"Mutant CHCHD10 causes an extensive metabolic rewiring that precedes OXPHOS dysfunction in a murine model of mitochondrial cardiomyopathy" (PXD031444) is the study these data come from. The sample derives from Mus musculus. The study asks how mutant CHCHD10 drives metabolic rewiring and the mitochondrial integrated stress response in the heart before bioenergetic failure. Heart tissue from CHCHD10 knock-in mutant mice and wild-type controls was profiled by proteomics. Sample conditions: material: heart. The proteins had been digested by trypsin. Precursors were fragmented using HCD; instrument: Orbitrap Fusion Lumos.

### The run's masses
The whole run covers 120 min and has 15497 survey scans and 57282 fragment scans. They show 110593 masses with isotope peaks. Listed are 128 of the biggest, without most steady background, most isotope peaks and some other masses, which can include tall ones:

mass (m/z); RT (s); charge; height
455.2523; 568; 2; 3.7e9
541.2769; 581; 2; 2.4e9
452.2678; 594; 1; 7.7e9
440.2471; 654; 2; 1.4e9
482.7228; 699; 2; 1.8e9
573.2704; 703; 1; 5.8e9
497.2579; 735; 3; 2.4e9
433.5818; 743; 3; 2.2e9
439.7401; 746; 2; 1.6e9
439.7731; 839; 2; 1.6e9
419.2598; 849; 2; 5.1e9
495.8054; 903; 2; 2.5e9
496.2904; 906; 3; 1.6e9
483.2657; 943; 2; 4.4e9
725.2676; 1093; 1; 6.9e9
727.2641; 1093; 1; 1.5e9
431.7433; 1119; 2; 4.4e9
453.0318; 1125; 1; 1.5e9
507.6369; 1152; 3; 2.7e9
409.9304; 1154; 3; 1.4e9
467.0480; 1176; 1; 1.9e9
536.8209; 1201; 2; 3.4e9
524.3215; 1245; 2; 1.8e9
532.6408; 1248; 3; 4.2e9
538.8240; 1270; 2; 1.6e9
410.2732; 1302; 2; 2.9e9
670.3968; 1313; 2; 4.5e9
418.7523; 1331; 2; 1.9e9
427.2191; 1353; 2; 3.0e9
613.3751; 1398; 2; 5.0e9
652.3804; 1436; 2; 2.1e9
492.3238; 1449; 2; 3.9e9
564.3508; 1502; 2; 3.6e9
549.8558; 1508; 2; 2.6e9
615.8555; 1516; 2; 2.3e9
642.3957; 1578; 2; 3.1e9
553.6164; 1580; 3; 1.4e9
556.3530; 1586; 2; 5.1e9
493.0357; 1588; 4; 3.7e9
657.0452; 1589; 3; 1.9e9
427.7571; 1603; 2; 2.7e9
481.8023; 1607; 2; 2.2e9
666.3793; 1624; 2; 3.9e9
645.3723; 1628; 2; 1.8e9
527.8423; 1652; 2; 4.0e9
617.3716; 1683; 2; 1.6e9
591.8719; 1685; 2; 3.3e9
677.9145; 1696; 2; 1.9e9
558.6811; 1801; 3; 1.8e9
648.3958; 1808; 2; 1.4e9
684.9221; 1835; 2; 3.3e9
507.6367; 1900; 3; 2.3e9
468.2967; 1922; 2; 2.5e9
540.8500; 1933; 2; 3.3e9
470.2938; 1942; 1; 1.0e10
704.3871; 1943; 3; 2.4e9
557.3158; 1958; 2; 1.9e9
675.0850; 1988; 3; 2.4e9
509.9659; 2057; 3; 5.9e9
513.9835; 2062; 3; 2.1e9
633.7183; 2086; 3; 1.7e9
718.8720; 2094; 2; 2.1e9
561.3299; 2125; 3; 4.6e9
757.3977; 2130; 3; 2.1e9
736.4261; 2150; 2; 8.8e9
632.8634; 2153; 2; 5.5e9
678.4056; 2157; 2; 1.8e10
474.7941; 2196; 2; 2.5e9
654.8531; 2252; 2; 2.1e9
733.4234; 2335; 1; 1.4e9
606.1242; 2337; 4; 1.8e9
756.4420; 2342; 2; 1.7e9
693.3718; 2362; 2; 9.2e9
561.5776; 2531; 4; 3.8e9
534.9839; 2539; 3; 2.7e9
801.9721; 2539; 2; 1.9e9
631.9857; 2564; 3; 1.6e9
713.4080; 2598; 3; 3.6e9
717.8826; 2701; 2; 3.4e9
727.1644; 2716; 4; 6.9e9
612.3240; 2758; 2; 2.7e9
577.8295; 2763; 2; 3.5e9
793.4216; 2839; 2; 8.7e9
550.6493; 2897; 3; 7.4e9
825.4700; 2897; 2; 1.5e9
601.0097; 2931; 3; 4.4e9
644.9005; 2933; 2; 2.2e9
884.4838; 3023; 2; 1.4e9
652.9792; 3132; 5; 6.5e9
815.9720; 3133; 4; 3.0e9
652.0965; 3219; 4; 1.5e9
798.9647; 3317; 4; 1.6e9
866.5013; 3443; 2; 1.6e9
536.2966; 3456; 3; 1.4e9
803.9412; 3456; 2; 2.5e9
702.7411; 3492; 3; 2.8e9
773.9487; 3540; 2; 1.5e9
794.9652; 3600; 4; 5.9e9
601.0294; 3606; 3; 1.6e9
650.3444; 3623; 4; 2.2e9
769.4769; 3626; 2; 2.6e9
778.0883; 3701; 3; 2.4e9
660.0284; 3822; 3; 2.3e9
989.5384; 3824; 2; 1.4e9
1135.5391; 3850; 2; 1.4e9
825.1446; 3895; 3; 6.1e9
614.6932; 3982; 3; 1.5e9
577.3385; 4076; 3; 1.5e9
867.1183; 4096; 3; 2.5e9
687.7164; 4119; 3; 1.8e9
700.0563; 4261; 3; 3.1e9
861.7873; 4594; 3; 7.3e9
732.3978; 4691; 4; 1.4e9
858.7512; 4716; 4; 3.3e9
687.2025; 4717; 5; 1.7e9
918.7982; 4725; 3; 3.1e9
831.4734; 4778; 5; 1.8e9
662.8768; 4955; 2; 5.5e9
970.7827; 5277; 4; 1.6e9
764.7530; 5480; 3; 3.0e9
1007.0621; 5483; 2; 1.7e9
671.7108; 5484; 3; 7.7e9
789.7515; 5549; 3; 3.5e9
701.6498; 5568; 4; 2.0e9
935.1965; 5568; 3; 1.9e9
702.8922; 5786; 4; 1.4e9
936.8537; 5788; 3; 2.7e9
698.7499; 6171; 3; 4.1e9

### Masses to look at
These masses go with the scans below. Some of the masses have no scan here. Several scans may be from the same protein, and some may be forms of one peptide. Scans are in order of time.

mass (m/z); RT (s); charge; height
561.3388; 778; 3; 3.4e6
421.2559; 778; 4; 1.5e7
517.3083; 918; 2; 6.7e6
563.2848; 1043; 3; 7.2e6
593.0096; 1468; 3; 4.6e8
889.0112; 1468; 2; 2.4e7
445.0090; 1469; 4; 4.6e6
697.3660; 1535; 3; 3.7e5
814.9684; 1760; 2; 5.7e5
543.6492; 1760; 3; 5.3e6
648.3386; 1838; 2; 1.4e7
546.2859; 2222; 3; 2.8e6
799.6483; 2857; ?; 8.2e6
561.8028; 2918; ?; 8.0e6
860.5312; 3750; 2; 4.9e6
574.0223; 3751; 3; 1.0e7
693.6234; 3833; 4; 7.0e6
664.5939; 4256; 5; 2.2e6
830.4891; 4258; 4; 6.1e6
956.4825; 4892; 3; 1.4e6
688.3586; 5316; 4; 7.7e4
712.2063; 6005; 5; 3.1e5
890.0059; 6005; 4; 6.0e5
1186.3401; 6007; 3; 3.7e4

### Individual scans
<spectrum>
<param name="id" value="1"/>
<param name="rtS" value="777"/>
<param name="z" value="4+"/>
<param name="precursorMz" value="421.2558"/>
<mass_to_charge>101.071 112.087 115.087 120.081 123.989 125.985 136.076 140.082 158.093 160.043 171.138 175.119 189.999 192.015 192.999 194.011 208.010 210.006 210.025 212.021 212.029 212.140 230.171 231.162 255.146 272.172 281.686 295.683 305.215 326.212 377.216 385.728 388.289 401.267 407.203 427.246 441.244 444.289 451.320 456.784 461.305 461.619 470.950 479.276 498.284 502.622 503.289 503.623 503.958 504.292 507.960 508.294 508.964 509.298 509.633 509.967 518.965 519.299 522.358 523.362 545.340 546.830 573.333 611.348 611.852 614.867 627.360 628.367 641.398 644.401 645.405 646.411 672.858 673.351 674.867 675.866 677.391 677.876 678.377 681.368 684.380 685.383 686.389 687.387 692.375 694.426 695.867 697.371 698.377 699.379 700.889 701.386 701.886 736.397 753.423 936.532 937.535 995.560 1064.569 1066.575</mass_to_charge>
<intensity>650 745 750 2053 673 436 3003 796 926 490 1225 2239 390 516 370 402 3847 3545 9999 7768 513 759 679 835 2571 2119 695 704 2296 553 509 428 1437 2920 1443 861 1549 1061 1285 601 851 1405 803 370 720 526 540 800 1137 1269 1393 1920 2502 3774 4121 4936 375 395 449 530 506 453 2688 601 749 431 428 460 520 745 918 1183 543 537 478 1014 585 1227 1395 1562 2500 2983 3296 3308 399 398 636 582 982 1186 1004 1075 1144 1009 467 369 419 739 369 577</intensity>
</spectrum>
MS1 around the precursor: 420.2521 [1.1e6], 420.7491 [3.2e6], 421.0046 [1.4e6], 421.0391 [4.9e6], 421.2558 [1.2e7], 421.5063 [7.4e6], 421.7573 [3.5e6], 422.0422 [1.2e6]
Leading candidate: (+304.21)-REYQPK(+304.21)PR, probability 99%
Source protein: Endophilin-A1 (Sh3gl2, Q62420)
Annotation:
imm Q: 101.07
imm R-NH3: 112.09
imm Y: 136.08
y1-NH3: 158.09
y1: 175.12
b1^2: 231.16
y2-NH3: 255.15
y2: 272.17
b2^2: 295.68
cleaved tag: 305.22
b3^2: 377.22
y4^2: 401.27
b4^2: 441.24
y5-NH3^2: 456.78
b6^3: 470.95
y6^2: 546.83
b2-NH3: 573.33
y7^2: 611.35
y7^2+i: 611.85
b3-NH3: 736.40
b3: 753.42

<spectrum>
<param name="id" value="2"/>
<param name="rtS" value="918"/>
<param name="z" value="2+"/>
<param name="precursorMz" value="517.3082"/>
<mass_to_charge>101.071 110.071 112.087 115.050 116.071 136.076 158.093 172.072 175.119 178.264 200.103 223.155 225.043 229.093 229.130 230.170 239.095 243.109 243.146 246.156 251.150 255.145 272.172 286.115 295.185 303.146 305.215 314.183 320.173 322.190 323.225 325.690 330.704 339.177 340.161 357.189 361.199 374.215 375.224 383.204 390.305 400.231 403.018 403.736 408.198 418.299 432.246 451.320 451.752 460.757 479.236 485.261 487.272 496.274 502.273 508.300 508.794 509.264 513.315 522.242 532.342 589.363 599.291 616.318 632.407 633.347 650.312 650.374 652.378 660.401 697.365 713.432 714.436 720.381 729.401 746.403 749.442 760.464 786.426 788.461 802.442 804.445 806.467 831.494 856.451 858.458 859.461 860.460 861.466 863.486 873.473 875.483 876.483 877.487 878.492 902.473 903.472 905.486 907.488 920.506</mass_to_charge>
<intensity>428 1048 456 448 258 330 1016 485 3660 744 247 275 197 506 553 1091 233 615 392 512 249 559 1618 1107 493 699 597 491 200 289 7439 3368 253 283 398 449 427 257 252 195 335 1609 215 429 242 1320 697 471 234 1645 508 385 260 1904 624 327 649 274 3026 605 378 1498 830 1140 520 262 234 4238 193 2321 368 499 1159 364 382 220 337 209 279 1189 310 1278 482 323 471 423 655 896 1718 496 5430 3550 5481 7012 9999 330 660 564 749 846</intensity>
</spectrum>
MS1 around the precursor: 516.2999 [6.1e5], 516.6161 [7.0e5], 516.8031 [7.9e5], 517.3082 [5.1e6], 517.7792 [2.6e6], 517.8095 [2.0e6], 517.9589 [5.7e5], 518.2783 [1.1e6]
Leading candidate: (+304.21)-LNGAQAR, probability 99%
Source protein: Enoyl-CoA hydratase domain-containing protein 2, mitochondrial (Echdc2, Q3TLP5)
Annotation:
imm Q: 101.07
imm R-NH3: 112.09
y1-NH3: 158.09
y1: 175.12
y2-NH3: 229.13
y2: 246.16
cleaved tag: 305.22
y3-NH3: 357.19
y3: 374.22
a1: 390.31
b1: 418.30
y5: 502.27
precursor-H2O^2: 508.30
precursor-NH3^2: 508.79
b2: 532.34
b3: 589.36
y6-NH3: 599.29
y6: 616.32
a4: 632.41
b4: 660.40
a5: 760.46
b5: 788.46

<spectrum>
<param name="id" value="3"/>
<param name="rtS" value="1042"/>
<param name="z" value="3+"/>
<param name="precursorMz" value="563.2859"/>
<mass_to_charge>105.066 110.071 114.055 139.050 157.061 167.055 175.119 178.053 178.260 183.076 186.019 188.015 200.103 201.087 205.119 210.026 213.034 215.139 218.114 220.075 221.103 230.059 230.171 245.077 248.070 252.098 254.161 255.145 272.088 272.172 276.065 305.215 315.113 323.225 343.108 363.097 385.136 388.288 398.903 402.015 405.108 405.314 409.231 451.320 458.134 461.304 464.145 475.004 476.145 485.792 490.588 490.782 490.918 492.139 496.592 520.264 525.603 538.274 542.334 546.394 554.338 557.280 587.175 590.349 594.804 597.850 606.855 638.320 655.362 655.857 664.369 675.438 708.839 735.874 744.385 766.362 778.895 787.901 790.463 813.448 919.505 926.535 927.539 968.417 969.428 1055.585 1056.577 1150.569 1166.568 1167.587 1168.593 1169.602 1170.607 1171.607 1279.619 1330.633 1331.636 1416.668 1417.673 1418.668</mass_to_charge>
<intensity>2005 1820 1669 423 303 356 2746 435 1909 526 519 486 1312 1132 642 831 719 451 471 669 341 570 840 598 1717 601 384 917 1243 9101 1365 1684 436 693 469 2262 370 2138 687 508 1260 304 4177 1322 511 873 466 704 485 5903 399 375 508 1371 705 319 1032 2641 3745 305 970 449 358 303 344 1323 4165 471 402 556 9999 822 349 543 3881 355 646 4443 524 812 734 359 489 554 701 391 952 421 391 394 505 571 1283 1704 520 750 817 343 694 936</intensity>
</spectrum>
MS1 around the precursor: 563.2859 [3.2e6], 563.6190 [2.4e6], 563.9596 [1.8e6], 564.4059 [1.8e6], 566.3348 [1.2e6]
Leading candidate: (+42.01)-ASC(+57.02)DEIK(+304.21)EHPR, probability 99%
Source protein: Septin-10 (Septin10, Q8C650)
Annotation:
imm H: 110.07
b1: 114.06
y1: 175.12
b2-H2O: 183.08
b2: 201.09
y3^2: 205.12
int. SC(+57.02)-CO: 220.08
int. SC(+57.02)-H2O: 230.06
int. DE: 245.08
int. SC(+57.02): 248.07
y2-H2O: 254.16
y2-NH3: 255.15
y2: 272.17
int. C(+57.02)D: 276.07
cleaved tag: 305.22
b3-H2O: 343.11
int. SC(+57.02)D: 363.10
int. C(+57.02)DE: 405.11
y3: 409.23
b4-H2O: 458.13
b4: 476.15
y5^2: 485.79
int. SC(+57.02)DE: 492.14
y9^3: 496.59
y4-H2O: 520.26
y10^3: 525.60
y4: 538.27
y6^2: 542.33
int. IK(+304.21): 546.39
precursor-H2O^3: 557.28
b5-H2O: 587.18
y7-H2O^2: 597.85
y7^2: 606.86
y8-H2O^2: 655.36
y8-NH3^2: 655.86
y8^2: 664.37
int. EIK(+304.21): 675.44
b9^2: 708.84
y9-NH3^2: 735.87
y9^2: 744.39
y10-H2O^2: 778.90
y10^2: 787.90
int. DEIK(+304.21): 790.46
b7: 1150.57
b8: 1279.62
b9: 1416.67

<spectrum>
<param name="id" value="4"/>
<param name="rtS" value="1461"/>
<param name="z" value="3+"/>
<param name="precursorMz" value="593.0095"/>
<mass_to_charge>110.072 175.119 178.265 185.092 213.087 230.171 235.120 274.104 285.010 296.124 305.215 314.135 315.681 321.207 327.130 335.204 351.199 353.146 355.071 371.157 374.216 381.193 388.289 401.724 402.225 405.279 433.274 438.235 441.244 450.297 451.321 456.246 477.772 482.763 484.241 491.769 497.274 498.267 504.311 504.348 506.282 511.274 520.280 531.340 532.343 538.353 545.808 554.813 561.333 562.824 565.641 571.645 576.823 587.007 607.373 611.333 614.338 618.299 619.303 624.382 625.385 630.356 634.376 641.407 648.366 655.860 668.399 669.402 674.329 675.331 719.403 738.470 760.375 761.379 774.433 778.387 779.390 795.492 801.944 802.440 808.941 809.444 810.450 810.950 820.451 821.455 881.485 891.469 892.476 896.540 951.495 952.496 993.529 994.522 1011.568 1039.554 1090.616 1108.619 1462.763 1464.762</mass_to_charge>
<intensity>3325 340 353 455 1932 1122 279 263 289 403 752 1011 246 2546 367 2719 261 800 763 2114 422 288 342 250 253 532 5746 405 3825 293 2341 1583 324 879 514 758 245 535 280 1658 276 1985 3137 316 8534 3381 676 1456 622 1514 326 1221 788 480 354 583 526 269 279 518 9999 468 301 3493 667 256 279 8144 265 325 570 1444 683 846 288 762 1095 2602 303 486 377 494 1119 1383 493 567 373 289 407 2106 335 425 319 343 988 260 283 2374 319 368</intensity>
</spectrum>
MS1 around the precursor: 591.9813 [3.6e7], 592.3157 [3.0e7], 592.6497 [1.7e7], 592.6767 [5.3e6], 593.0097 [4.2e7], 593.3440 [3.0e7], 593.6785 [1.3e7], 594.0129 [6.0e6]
Leading candidate: (+304.21)-QVHPDTGISSK(+304.21), probability 99%
Source protein: Histone H2B type 1-C/E/G (H2bc4, Q6ZWY9) (or a close relative)
Annotation:
imm H: 110.07
int. PD-CO: 185.09
int. PD: 213.09
int. HP: 235.12
int. DTG: 274.10
int. PDT-H2O: 296.12
cleaved tag: 305.22
int. PDT: 314.14
b3^2: 335.20
int. PDTG: 371.16
a1: 405.28
b1: 433.27
b5^2: 441.24
y1: 451.32
b6-H2O^2: 482.76
int. PDTGI: 484.24
b6^2: 491.77
a2: 504.35
y7^2: 506.28
b7-H2O^2: 511.27
b7^2: 520.28
b2: 532.34
y2: 538.35
y8-H2O^2: 545.81
y8^2: 554.81
b8^2: 576.82
precursor-H2O^3: 587.01
y3-H2O: 607.37
b9-H2O^2: 611.33
y9-H2O^2: 614.34
y3: 625.39
a3: 641.41
b3: 669.40
y4: 738.47
y5: 795.49
b5: 881.49
y6: 896.54
y7: 1011.57
b7: 1039.55
y8-H2O: 1090.62
y8: 1108.62

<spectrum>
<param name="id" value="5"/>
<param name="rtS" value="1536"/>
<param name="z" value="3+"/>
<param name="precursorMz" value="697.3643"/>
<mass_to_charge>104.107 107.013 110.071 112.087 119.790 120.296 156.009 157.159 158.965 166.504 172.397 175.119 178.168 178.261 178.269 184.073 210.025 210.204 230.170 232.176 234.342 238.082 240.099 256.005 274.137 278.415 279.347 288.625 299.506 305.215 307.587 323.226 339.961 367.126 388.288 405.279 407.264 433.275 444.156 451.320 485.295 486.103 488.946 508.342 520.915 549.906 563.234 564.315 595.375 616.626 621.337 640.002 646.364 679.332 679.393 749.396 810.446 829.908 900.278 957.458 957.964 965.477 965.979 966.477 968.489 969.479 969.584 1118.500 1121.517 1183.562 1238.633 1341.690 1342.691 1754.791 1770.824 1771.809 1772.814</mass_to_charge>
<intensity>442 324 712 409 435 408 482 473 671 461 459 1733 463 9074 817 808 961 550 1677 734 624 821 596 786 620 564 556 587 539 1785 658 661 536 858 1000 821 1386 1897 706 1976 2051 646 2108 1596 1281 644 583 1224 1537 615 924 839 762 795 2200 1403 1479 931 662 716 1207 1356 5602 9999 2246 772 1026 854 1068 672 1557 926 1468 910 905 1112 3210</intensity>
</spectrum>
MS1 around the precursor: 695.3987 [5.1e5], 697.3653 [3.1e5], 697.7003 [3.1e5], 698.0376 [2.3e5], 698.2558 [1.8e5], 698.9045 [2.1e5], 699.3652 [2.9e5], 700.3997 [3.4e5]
Leading candidate: (+304.21)-QMGQPC(+57.02)DAYQK(+304.21)R, probability 90%
Source protein: Desmoplakin (Dsp, E9Q557)
Annotation:
imm R-NH3: 112.09
y1: 175.12
cleaved tag: 305.22
a1: 405.28
b1: 433.28
y5^2: 485.30
b2: 564.32
b3: 621.34
b4: 749.40
y5: 969.58
b7: 1121.52
y8: 1341.69
y8+i: 1342.69

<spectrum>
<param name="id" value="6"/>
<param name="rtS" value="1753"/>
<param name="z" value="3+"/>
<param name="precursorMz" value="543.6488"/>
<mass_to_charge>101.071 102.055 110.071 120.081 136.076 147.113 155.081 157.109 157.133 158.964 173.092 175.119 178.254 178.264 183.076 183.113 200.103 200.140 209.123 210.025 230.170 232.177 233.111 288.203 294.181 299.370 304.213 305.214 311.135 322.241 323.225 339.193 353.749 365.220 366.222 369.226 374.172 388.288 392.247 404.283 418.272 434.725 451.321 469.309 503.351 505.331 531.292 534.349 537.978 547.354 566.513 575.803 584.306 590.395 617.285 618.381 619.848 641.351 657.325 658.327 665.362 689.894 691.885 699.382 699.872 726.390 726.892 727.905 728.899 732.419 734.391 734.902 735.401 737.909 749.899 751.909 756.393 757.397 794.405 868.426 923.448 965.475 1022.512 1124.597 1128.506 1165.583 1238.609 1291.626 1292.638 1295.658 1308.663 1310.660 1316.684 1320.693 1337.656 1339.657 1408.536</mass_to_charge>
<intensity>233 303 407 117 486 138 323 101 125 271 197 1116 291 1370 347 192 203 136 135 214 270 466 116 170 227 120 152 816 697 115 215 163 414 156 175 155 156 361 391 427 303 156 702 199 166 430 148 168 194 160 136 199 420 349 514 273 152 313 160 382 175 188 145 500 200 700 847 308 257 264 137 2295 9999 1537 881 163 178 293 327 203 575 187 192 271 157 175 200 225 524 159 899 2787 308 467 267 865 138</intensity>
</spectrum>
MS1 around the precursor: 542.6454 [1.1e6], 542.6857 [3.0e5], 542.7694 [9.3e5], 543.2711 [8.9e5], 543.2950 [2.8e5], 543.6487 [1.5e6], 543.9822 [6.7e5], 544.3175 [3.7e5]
Leading candidate: (+304.21)-SLC(+57.02)EEVK(+304.21)R, probability 90%
Source protein: Desmoplakin (Dsp, E9Q557)
Annotation:
imm E: 102.06
y1-H2O: 157.11
y1: 175.12
y2^2: 304.21
cleaved tag: 305.21
y3^2: 353.75
b1: 392.25
y4^2: 418.27
b2: 505.33
precursor-NH3^3: 537.98
y2-NH3: 590.40
b3: 665.36
b4: 794.41
b5: 923.45
b6: 1022.51
y6: 1124.60

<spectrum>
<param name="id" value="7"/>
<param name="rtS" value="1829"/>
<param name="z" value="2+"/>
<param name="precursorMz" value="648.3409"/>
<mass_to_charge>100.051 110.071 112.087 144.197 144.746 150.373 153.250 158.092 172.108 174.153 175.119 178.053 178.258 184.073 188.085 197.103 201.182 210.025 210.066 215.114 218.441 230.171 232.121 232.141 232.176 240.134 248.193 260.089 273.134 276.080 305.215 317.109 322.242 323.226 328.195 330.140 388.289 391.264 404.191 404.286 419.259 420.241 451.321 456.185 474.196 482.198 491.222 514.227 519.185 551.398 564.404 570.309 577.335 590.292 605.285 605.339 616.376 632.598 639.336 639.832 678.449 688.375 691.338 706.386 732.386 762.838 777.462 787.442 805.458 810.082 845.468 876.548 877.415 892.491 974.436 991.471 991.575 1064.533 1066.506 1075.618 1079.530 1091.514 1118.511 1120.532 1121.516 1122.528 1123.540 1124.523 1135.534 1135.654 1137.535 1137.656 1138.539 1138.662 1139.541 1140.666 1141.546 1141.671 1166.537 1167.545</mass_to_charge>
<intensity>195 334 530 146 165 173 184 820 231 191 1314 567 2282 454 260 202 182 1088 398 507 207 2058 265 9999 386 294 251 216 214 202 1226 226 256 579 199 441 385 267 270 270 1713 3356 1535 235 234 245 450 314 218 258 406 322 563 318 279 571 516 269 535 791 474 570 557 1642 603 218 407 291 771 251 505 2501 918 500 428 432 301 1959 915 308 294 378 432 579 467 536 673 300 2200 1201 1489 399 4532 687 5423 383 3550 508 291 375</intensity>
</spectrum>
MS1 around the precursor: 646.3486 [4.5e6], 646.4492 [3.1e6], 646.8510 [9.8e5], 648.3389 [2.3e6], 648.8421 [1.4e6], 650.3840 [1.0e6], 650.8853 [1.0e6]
Leading candidate: (+304.21)-NWTVSGDGR, probability 99%
Source protein: Ubiquinol-cytochrome-c reductase complex assembly factor 3 (Uqcc3, Q8K2T4)
Annotation:
imm R-NH3: 112.09
y1-NH3: 158.09
y1: 175.12
y2-NH3: 215.11
y2: 232.14
int. SGD: 260.09
cleaved tag: 305.22
int. SGDG: 317.11
y3-NH3: 330.14
a1: 391.26
y4: 404.19
b1: 419.26
y5-NH3: 474.20
y5: 491.22
y6: 590.29
b2: 605.34
precursor-H2O^2: 639.34
precursor-NH3^2: 639.83
b3-H2O: 688.38
y7: 691.34
b3: 706.39
a4: 777.46
b4-H2O: 787.44
b4: 805.46
y8: 877.42
b5: 892.49
b7: 1064.53

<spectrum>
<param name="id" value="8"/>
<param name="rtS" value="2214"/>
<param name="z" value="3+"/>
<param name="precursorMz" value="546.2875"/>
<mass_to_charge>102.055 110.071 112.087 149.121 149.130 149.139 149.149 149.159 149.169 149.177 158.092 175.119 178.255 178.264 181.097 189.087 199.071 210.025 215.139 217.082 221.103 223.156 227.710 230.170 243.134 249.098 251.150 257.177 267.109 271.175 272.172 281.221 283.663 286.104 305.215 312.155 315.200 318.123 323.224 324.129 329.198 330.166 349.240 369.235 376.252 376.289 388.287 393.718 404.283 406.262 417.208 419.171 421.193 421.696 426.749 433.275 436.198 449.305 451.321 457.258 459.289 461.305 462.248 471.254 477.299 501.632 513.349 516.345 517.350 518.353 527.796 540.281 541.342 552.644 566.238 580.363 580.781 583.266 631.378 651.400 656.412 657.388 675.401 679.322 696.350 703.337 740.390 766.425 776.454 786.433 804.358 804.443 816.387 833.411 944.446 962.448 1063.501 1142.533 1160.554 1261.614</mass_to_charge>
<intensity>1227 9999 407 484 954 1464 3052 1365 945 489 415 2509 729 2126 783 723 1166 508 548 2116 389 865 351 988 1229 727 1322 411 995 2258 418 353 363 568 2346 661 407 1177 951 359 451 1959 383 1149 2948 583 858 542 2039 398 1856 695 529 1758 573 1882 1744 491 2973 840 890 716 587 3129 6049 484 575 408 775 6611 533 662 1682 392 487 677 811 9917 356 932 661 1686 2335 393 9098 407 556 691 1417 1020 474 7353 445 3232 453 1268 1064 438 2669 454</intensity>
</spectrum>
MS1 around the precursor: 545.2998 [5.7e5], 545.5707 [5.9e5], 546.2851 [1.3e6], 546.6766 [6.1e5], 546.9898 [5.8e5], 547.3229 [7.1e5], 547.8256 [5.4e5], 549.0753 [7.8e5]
Leading candidate: (+304.21)-ATPTEHLFTC(+57.02)R, probability 99%
Source protein: Protein phosphatase 1 regulatory subunit 3A (Ppp1r3a, Q99MR9)
Annotation:
imm E: 102.06
imm H: 110.07
imm R-NH3: 112.09
y1-NH3: 158.09
y1: 175.12
int. HL-CO: 223.16
int. EH-H2O: 249.10
int. HL: 251.15
int. EH: 267.11
cleaved tag: 305.22
y2-NH3: 318.12
b1: 376.25
y6^2: 417.21
y3-NH3: 419.17
y3: 436.20
a2: 449.31
b2-H2O: 459.29
b6-H2O^2: 462.25
b6^2: 471.25
b2: 477.30
b7^2: 527.80
precursor-H2O^3: 540.28
y4-NH3: 566.24
y9^2: 580.78
y4: 583.27
b4-H2O: 657.39
b4: 675.40
y5-NH3: 679.32
y5: 696.35
a5: 776.45
b5-H2O: 786.43
b5: 804.44
y6-NH3: 816.39
y6: 833.41
y7-H2O: 944.45
y7: 962.45
y8: 1063.50
y9-H2O: 1142.53
y9: 1160.55

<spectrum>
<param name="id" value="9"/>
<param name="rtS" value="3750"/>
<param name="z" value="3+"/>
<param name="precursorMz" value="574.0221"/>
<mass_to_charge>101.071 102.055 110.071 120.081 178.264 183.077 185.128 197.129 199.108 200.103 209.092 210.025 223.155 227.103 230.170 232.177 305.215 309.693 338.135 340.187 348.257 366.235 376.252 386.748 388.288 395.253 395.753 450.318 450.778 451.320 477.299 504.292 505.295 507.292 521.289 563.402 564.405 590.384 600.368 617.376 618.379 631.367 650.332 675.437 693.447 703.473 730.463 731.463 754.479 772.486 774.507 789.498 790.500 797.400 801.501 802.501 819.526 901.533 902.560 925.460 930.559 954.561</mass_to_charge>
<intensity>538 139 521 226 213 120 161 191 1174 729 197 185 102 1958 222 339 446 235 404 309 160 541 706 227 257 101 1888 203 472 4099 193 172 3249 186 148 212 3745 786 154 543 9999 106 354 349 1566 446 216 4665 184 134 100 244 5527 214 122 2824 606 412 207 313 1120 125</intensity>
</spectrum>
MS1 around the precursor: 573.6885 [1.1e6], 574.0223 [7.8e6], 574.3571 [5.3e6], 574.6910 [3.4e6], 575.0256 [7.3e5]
Leading candidate: (+304.21)-AELIAQPELK(+304.21), probability 99%
Source protein: Desmoplakin (Dsp, E9Q557)
Annotation:
imm Q: 101.07
imm E: 102.06
int. IA: 185.13
int. PE-CO: 199.11
int. AQ: 200.10
int. PE-H2O: 209.09
int. PE: 227.10
cleaved tag: 305.22
int. PEL: 340.19
a1: 348.26
b1: 376.25
y4-H2O^2: 386.75
y4^2: 395.75
y5-H2O^2: 450.78
y1: 451.32
a2: 477.30
b2: 505.30
y2: 564.41
a3: 590.38
b3-H2O: 600.37
b3: 618.38
y3-H2O: 675.44
y3: 693.45
a4: 703.47
b4: 731.46
y4-H2O: 772.49
a5: 774.51
y4: 790.50
b5: 802.50
y5-NH3: 901.53
a6: 902.56
b6: 930.56

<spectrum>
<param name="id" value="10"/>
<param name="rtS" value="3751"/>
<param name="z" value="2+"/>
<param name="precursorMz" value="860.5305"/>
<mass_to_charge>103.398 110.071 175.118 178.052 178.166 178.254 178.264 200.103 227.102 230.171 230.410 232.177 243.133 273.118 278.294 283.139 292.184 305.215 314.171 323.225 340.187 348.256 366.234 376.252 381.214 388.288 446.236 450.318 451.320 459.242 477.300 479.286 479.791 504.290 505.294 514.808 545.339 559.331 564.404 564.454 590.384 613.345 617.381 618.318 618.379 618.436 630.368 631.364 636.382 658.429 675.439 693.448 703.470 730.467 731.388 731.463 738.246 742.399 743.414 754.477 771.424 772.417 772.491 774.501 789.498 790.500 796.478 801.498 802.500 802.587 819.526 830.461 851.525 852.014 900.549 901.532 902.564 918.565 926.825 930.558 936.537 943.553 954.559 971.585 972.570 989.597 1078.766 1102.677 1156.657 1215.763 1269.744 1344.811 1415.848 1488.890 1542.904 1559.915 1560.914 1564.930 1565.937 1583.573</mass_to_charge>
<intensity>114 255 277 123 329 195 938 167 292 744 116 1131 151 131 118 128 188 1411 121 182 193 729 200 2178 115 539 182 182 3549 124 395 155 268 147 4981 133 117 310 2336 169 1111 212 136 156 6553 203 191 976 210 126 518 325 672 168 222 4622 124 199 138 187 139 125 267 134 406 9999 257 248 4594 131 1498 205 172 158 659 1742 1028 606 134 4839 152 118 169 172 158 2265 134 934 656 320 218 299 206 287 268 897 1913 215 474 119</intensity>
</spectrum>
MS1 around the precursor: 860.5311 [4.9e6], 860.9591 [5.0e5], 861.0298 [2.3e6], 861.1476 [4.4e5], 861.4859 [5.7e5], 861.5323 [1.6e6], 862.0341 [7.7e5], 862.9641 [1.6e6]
The same neutral mass as scan 9, at another charge and at about the same time. Recurring here: that scan's b3, b4, b5, b6, y1, y2, y3 and y4.
Leading candidate: (+304.21)-AELIAQPELK(+304.21), probability 99%
Source protein: Desmoplakin (Dsp, E9Q557)
Annotation:
int. AQ: 200.10
int. PE: 227.10
int. EL: 243.13
cleaved tag: 305.22
int. PEL: 340.19
a1: 348.26
b1: 376.25
y1: 451.32
a2: 477.30
b2: 505.29
y2: 564.40
a3: 590.38
b3: 618.38
y3-H2O: 675.44
y3: 693.45
a4: 703.47
b4: 731.46
y4-H2O: 772.49
a5: 774.50
y4: 790.50
b5: 802.50
precursor-H2O^2: 851.53
precursor-NH3^2: 852.01
y5-H2O: 900.55
y5-NH3: 901.53
a6: 902.56
y5: 918.57
b6: 930.56
y6-H2O: 971.59
y6-NH3: 972.57
y6: 989.60
y7: 1102.68
b8: 1156.66
y8: 1215.76
b9: 1269.74
y9: 1344.81

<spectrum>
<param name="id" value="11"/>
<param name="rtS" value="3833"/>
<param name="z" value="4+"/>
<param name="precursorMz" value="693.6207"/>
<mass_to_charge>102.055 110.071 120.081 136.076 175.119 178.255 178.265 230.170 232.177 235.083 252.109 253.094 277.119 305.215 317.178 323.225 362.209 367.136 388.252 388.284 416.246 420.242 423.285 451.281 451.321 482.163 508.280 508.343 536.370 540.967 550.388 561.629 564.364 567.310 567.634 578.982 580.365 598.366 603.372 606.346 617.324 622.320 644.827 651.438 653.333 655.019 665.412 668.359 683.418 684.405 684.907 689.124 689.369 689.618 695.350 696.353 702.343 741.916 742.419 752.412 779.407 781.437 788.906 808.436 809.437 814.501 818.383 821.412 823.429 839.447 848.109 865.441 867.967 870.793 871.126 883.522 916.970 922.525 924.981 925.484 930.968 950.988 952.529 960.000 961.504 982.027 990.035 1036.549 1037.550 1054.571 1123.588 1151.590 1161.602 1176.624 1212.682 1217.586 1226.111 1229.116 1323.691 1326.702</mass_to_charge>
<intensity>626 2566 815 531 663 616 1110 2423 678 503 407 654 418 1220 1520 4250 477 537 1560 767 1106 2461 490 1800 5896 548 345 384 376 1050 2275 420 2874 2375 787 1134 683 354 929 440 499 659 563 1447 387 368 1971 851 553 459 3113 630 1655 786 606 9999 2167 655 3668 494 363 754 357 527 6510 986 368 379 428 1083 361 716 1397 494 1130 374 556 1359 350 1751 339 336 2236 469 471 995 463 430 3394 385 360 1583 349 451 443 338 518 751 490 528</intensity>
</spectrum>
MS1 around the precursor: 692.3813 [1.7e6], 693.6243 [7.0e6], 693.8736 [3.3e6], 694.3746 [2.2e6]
Leading candidate: (+304.21)-DFYPLTFFTARGEDVQEK(+304.21), probability 90%
Source protein: Probable helicase with zinc finger domain (Helz, Q6DFV5)
Annotation:
imm E: 102.06
imm F: 120.08
imm Y: 136.08
cleaved tag: 305.22
b1: 420.24
y1: 451.32
b2: 567.31
y2: 580.37
y9^2: 668.36
precursor-H2O^4: 689.12
precursor-NH3^4: 689.37
precursor-NH3^4+i: 689.62
b11-H2O^2: 823.43
b13-NH3^2: 916.97
y5: 922.53
b13^2: 925.48
y17^2: 1176.62

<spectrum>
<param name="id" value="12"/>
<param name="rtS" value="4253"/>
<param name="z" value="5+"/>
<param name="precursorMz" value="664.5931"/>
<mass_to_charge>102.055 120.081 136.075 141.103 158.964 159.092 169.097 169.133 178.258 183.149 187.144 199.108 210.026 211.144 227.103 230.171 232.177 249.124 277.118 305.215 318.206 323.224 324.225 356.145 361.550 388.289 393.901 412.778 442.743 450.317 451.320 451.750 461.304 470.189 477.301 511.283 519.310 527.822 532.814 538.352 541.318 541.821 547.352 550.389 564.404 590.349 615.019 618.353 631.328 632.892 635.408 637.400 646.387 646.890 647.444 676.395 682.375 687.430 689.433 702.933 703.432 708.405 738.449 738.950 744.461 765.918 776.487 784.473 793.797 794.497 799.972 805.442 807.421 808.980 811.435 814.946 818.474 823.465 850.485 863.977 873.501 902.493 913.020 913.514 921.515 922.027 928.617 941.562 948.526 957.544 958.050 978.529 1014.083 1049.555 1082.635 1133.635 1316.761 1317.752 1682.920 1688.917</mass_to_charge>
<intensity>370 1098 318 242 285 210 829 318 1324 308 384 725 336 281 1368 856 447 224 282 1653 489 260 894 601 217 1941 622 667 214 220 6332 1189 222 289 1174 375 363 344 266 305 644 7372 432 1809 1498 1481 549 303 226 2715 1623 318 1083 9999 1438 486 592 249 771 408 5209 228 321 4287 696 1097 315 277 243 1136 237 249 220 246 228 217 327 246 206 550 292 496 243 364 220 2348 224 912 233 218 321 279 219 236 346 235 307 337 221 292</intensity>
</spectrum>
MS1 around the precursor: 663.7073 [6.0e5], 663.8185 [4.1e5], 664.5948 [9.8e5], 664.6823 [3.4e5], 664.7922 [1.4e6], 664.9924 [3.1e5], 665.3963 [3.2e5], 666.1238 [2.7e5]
Leading candidate: (+304.21)-SK(+304.21)EEPLLAPEENK(+304.21)FETLK(+304.21), probability 99%
Source protein: Protein phosphatase 1 regulatory subunit 3A (Ppp1r3a, Q99MR9)
Annotation:
imm E: 102.06
imm F: 120.08
int. AP-CO: 141.10
int. AP: 169.10
int. PL-CO: 183.15
int. EP-CO: 199.11
int. PL: 211.14
int. EP: 227.10
int. FE-CO: 249.12
int. FE: 277.12
cleaved tag: 305.22
y3-H2O^2: 324.23
int. EEP: 356.15
b2^2: 412.78
y1: 451.32
int. PEEN: 470.19
b3^2: 477.30
b4-H2O^2: 532.81
b4^2: 541.82
int. NK(+304.21): 547.35
y2: 564.40
b5^2: 590.35
y10^3: 615.02
b6^2: 646.89
y3-H2O: 647.44
y12^3: 676.40
y6^2: 687.43
b7^2: 703.43
b8^2: 738.95
y7^2: 744.46
y4-H2O: 776.49
y4: 794.50
y8-H2O^2: 799.97
int. EENK(+304.21): 805.44
y8^2: 808.98
int. ENK(+304.21)F: 823.47
y9^2: 873.50
int. PEENK(+304.21): 902.49
y10-H2O^2: 913.02
y10-NH3^2: 913.51
y10^2: 922.03
y5: 941.56
y11^2: 957.54
y11^2+i: 958.05
y12^2: 1014.08
int. PEENK(+304.21)F: 1049.56
b4: 1082.64

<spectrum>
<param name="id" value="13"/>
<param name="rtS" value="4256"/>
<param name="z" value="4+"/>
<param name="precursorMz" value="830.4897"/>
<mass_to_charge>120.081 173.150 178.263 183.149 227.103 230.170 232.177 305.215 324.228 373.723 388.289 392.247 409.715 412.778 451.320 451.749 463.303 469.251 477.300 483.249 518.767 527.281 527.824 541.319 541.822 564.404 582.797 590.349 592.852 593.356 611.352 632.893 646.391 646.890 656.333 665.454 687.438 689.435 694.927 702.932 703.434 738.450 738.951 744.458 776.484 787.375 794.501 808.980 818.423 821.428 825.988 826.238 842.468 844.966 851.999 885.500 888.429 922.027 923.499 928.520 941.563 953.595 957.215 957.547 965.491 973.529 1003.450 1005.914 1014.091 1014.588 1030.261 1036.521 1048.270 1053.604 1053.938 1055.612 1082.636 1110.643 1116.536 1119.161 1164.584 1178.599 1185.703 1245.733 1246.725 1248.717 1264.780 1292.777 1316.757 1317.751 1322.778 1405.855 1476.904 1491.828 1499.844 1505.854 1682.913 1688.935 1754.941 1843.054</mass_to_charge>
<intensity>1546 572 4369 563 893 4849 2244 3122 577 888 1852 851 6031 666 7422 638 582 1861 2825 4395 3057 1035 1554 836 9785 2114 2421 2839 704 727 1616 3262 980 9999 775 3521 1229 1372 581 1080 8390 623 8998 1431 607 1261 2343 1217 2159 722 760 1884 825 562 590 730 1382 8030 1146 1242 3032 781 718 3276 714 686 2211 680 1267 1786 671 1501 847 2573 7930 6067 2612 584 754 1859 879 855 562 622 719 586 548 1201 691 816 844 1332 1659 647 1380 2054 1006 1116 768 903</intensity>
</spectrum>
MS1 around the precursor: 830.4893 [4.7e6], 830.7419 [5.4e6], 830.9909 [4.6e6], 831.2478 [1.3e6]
Same neutral mass as scan 12, at another charge and at about the same time. Recurring here: scan 12's y4, y5, y6^2, y7^2, y8^2, y10^2, y11^2 and y12^2.
Leading candidate: (+304.21)-SK(+304.21)EEPLLAPEENK(+304.21)FETLK(+304.21), probability 99%
Source protein: Protein phosphatase 1 regulatory subunit 3A (Ppp1r3a, Q99MR9)
Annotation:
imm F: 120.08
int. EP: 227.10
cleaved tag: 305.22
y3-H2O^2: 324.23
b1: 392.25
b2^2: 412.78
y1: 451.32
b3^2: 477.30
b4^2: 541.82
y2: 564.40
b5^2: 590.35
b6^2: 646.89
y3: 665.45
y6^2: 687.44
b7^2: 703.43
b8^2: 738.95
y7^2: 744.46
y4-H2O: 776.48
y4: 794.50
y8^2: 808.98
precursor-H2O^4: 825.99
precursor-NH3^4: 826.24
b10^2: 852.00
b15^3: 885.50
y10^2: 922.03
y5: 941.56
b3: 953.60
y11^2: 957.55
y12^2: 1014.09
y12^2+i: 1014.59
b4: 1082.64
y14-NH3^2: 1110.64
y14^2: 1119.16
a6: 1264.78
b6: 1292.78
b7: 1405.86
b8: 1476.90
y10: 1843.05

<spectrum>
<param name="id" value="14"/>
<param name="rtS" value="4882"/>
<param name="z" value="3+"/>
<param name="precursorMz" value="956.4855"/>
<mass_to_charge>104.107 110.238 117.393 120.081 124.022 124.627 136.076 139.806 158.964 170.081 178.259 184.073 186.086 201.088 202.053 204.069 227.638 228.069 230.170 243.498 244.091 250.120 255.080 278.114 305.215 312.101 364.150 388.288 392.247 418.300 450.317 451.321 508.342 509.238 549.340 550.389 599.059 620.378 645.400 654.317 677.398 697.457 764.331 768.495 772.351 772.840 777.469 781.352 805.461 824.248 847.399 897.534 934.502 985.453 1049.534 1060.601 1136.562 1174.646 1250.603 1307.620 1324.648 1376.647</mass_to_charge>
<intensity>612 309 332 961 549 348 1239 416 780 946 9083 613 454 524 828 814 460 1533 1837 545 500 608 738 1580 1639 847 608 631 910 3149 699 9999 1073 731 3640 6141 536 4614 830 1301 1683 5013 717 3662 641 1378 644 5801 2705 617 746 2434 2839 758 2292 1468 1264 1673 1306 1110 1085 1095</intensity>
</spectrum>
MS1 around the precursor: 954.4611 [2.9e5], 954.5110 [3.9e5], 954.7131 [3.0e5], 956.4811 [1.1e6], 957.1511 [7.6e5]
Leading candidate: no reliable match

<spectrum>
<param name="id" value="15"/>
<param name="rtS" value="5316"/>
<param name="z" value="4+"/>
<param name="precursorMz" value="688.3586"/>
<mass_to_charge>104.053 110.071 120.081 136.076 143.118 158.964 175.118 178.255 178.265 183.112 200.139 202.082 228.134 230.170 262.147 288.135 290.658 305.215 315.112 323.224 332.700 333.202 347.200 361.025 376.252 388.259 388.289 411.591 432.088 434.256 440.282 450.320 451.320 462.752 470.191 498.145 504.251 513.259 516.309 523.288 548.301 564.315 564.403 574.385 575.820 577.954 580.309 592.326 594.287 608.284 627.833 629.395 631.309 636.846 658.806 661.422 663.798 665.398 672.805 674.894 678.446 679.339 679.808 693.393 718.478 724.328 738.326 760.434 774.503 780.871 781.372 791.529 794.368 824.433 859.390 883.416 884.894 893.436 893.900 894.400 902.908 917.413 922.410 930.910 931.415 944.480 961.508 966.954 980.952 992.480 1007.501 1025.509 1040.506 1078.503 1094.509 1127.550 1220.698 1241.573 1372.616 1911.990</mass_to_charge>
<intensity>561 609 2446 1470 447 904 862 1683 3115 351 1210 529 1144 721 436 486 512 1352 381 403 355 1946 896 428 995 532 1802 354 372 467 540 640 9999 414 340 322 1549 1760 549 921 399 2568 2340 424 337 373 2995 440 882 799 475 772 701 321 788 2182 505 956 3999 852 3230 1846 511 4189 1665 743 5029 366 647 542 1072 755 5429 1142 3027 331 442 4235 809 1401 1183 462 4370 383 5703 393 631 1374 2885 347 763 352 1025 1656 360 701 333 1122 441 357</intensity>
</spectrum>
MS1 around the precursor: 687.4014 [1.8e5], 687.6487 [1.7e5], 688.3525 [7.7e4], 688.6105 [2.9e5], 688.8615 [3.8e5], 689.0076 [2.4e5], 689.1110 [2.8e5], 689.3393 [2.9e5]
Leading candidate: (+304.21)-AM(+15.99)GIMNSFVNDIFERIAGEASR isolated at M+2, probability 70%
Source protein: Histone H2B type 1-C/E/G (H2bc4, Q6ZWY9) (or a close relative), if the peptide is right
Annotation:
imm M: 104.05
imm F: 120.08
y1: 175.12
cleaved tag: 305.22
b1: 376.25
b3-CH4SO: 516.31
b2: 523.29
b3: 580.31
b4-CH4SO: 629.40
a4: 665.40
b4: 693.39
b5-CH4SO: 760.43
b5: 824.43
b7-CH4SO: 961.51
b7-H2O: 1007.50
b7: 1025.51

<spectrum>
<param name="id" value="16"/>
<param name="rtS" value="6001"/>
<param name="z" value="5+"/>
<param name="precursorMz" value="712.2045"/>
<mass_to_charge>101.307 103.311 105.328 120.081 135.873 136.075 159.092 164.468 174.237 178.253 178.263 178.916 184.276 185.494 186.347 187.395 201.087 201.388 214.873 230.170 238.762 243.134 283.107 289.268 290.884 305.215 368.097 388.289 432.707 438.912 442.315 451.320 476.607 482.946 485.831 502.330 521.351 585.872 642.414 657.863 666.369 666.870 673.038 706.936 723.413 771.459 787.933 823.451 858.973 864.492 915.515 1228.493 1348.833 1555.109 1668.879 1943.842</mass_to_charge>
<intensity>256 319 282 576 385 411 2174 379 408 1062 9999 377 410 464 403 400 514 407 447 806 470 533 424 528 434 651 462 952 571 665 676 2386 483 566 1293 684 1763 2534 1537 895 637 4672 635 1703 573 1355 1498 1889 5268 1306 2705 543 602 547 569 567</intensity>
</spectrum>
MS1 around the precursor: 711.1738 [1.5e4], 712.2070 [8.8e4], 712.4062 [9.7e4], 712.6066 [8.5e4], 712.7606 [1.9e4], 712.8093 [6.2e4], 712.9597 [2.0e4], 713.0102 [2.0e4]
Leading candidate: (+304.21)-EYDTSK(+304.21)IEAALWEEIEASK(+304.21)K(+304.21), probability 99%
Source protein: Large ribosomal subunit protein bL19m (Mrpl19, Q9D338)
Annotation:
imm Y: 136.08
imm W: 159.09
int. EA: 201.09
int. IE: 243.13
cleaved tag: 305.22
y2^2: 442.32
y1: 451.32
y3^2: 485.83
y4^2: 521.35
y5^2: 585.87
y6^2: 642.41
b6-H2O^2: 657.86
b6^2: 666.87
y7^2: 706.94
b7^2: 723.41
y8^2: 771.46
b8^2: 787.93
b9^2: 823.45
b10^2: 858.97
y9^2: 864.49
b11^2: 915.52

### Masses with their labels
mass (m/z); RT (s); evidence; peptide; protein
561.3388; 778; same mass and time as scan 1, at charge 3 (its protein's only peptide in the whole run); (+304.21)-REYQPK(+304.21)PR; Sh3gl2 (rests on one peptide)
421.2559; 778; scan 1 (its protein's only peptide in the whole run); (+304.21)-REYQPK(+304.21)PR; Sh3gl2 (rests on one peptide)
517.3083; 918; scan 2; (+304.21)-LNGAQAR; Echdc2
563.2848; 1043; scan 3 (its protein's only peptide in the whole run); (+42.01)-ASC(+57.02)DEIK(+304.21)EHPR; Septin10 (rests on one peptide)
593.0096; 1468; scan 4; (+304.21)-QVHPDTGISSK(+304.21); H2bc4 (or a close relative)
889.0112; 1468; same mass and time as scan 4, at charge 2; (+304.21)-QVHPDTGISSK(+304.21); H2bc4 (or a close relative)
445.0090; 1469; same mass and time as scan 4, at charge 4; (+304.21)-QVHPDTGISSK(+304.21); H2bc4 (or a close relative)
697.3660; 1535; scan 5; (+304.21)-QMGQPC(+57.02)DAYQK(+304.21)R; Dsp
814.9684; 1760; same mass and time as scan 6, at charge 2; (+304.21)-SLC(+57.02)EEVK(+304.21)R; Dsp
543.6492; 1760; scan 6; (+304.21)-SLC(+57.02)EEVK(+304.21)R; Dsp
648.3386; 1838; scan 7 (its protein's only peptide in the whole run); (+304.21)-NWTVSGDGR; Uqcc3 (rests on one peptide)
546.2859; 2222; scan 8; (+304.21)-ATPTEHLFTC(+57.02)R; Ppp1r3a
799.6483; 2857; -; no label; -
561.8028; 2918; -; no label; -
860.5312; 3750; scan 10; (+304.21)-AELIAQPELK(+304.21); Dsp
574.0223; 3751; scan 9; (+304.21)-AELIAQPELK(+304.21); Dsp
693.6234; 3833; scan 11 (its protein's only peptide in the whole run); (+304.21)-DFYPLTFFTARGEDVQEK(+304.21); Helz (rests on one peptide)
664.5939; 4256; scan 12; (+304.21)-SK(+304.21)EEPLLAPEENK(+304.21)FETLK(+304.21); Ppp1r3a
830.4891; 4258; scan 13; (+304.21)-SK(+304.21)EEPLLAPEENK(+304.21)FETLK(+304.21); Ppp1r3a
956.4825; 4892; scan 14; no label; -
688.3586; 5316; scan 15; (+304.21)-AM(+15.99)GIMNSFVNDIFERIAGEASR isolated at M+2 (uncertain); H2bc4 (or a close relative), if the peptide is right
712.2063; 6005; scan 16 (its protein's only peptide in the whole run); (+304.21)-EYDTSK(+304.21)IEAALWEEIEASK(+304.21)K(+304.21); Mrpl19 (rests on one peptide)
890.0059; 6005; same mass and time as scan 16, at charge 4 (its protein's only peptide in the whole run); (+304.21)-EYDTSK(+304.21)IEAALWEEIEASK(+304.21)K(+304.21); Mrpl19 (rests on one peptide)
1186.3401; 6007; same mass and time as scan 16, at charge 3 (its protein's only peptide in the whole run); (+304.21)-EYDTSK(+304.21)IEAALWEEIEASK(+304.21)K(+304.21); Mrpl19 (rests on one peptide)

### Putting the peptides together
- Scans 5, 6, 9 and 10: 3 peptides of Desmoplakin (Dsp, E9Q557). These scans cover residues 97-106, 142-153 and 1416-1423 of its 2883 residues.
- Scans 8, 12 and 13: 2 peptides of Protein phosphatase 1 regulatory subunit 3A (Ppp1r3a, Q99MR9). These scans cover residues 263-280 and 673-683 of its 1089 residues.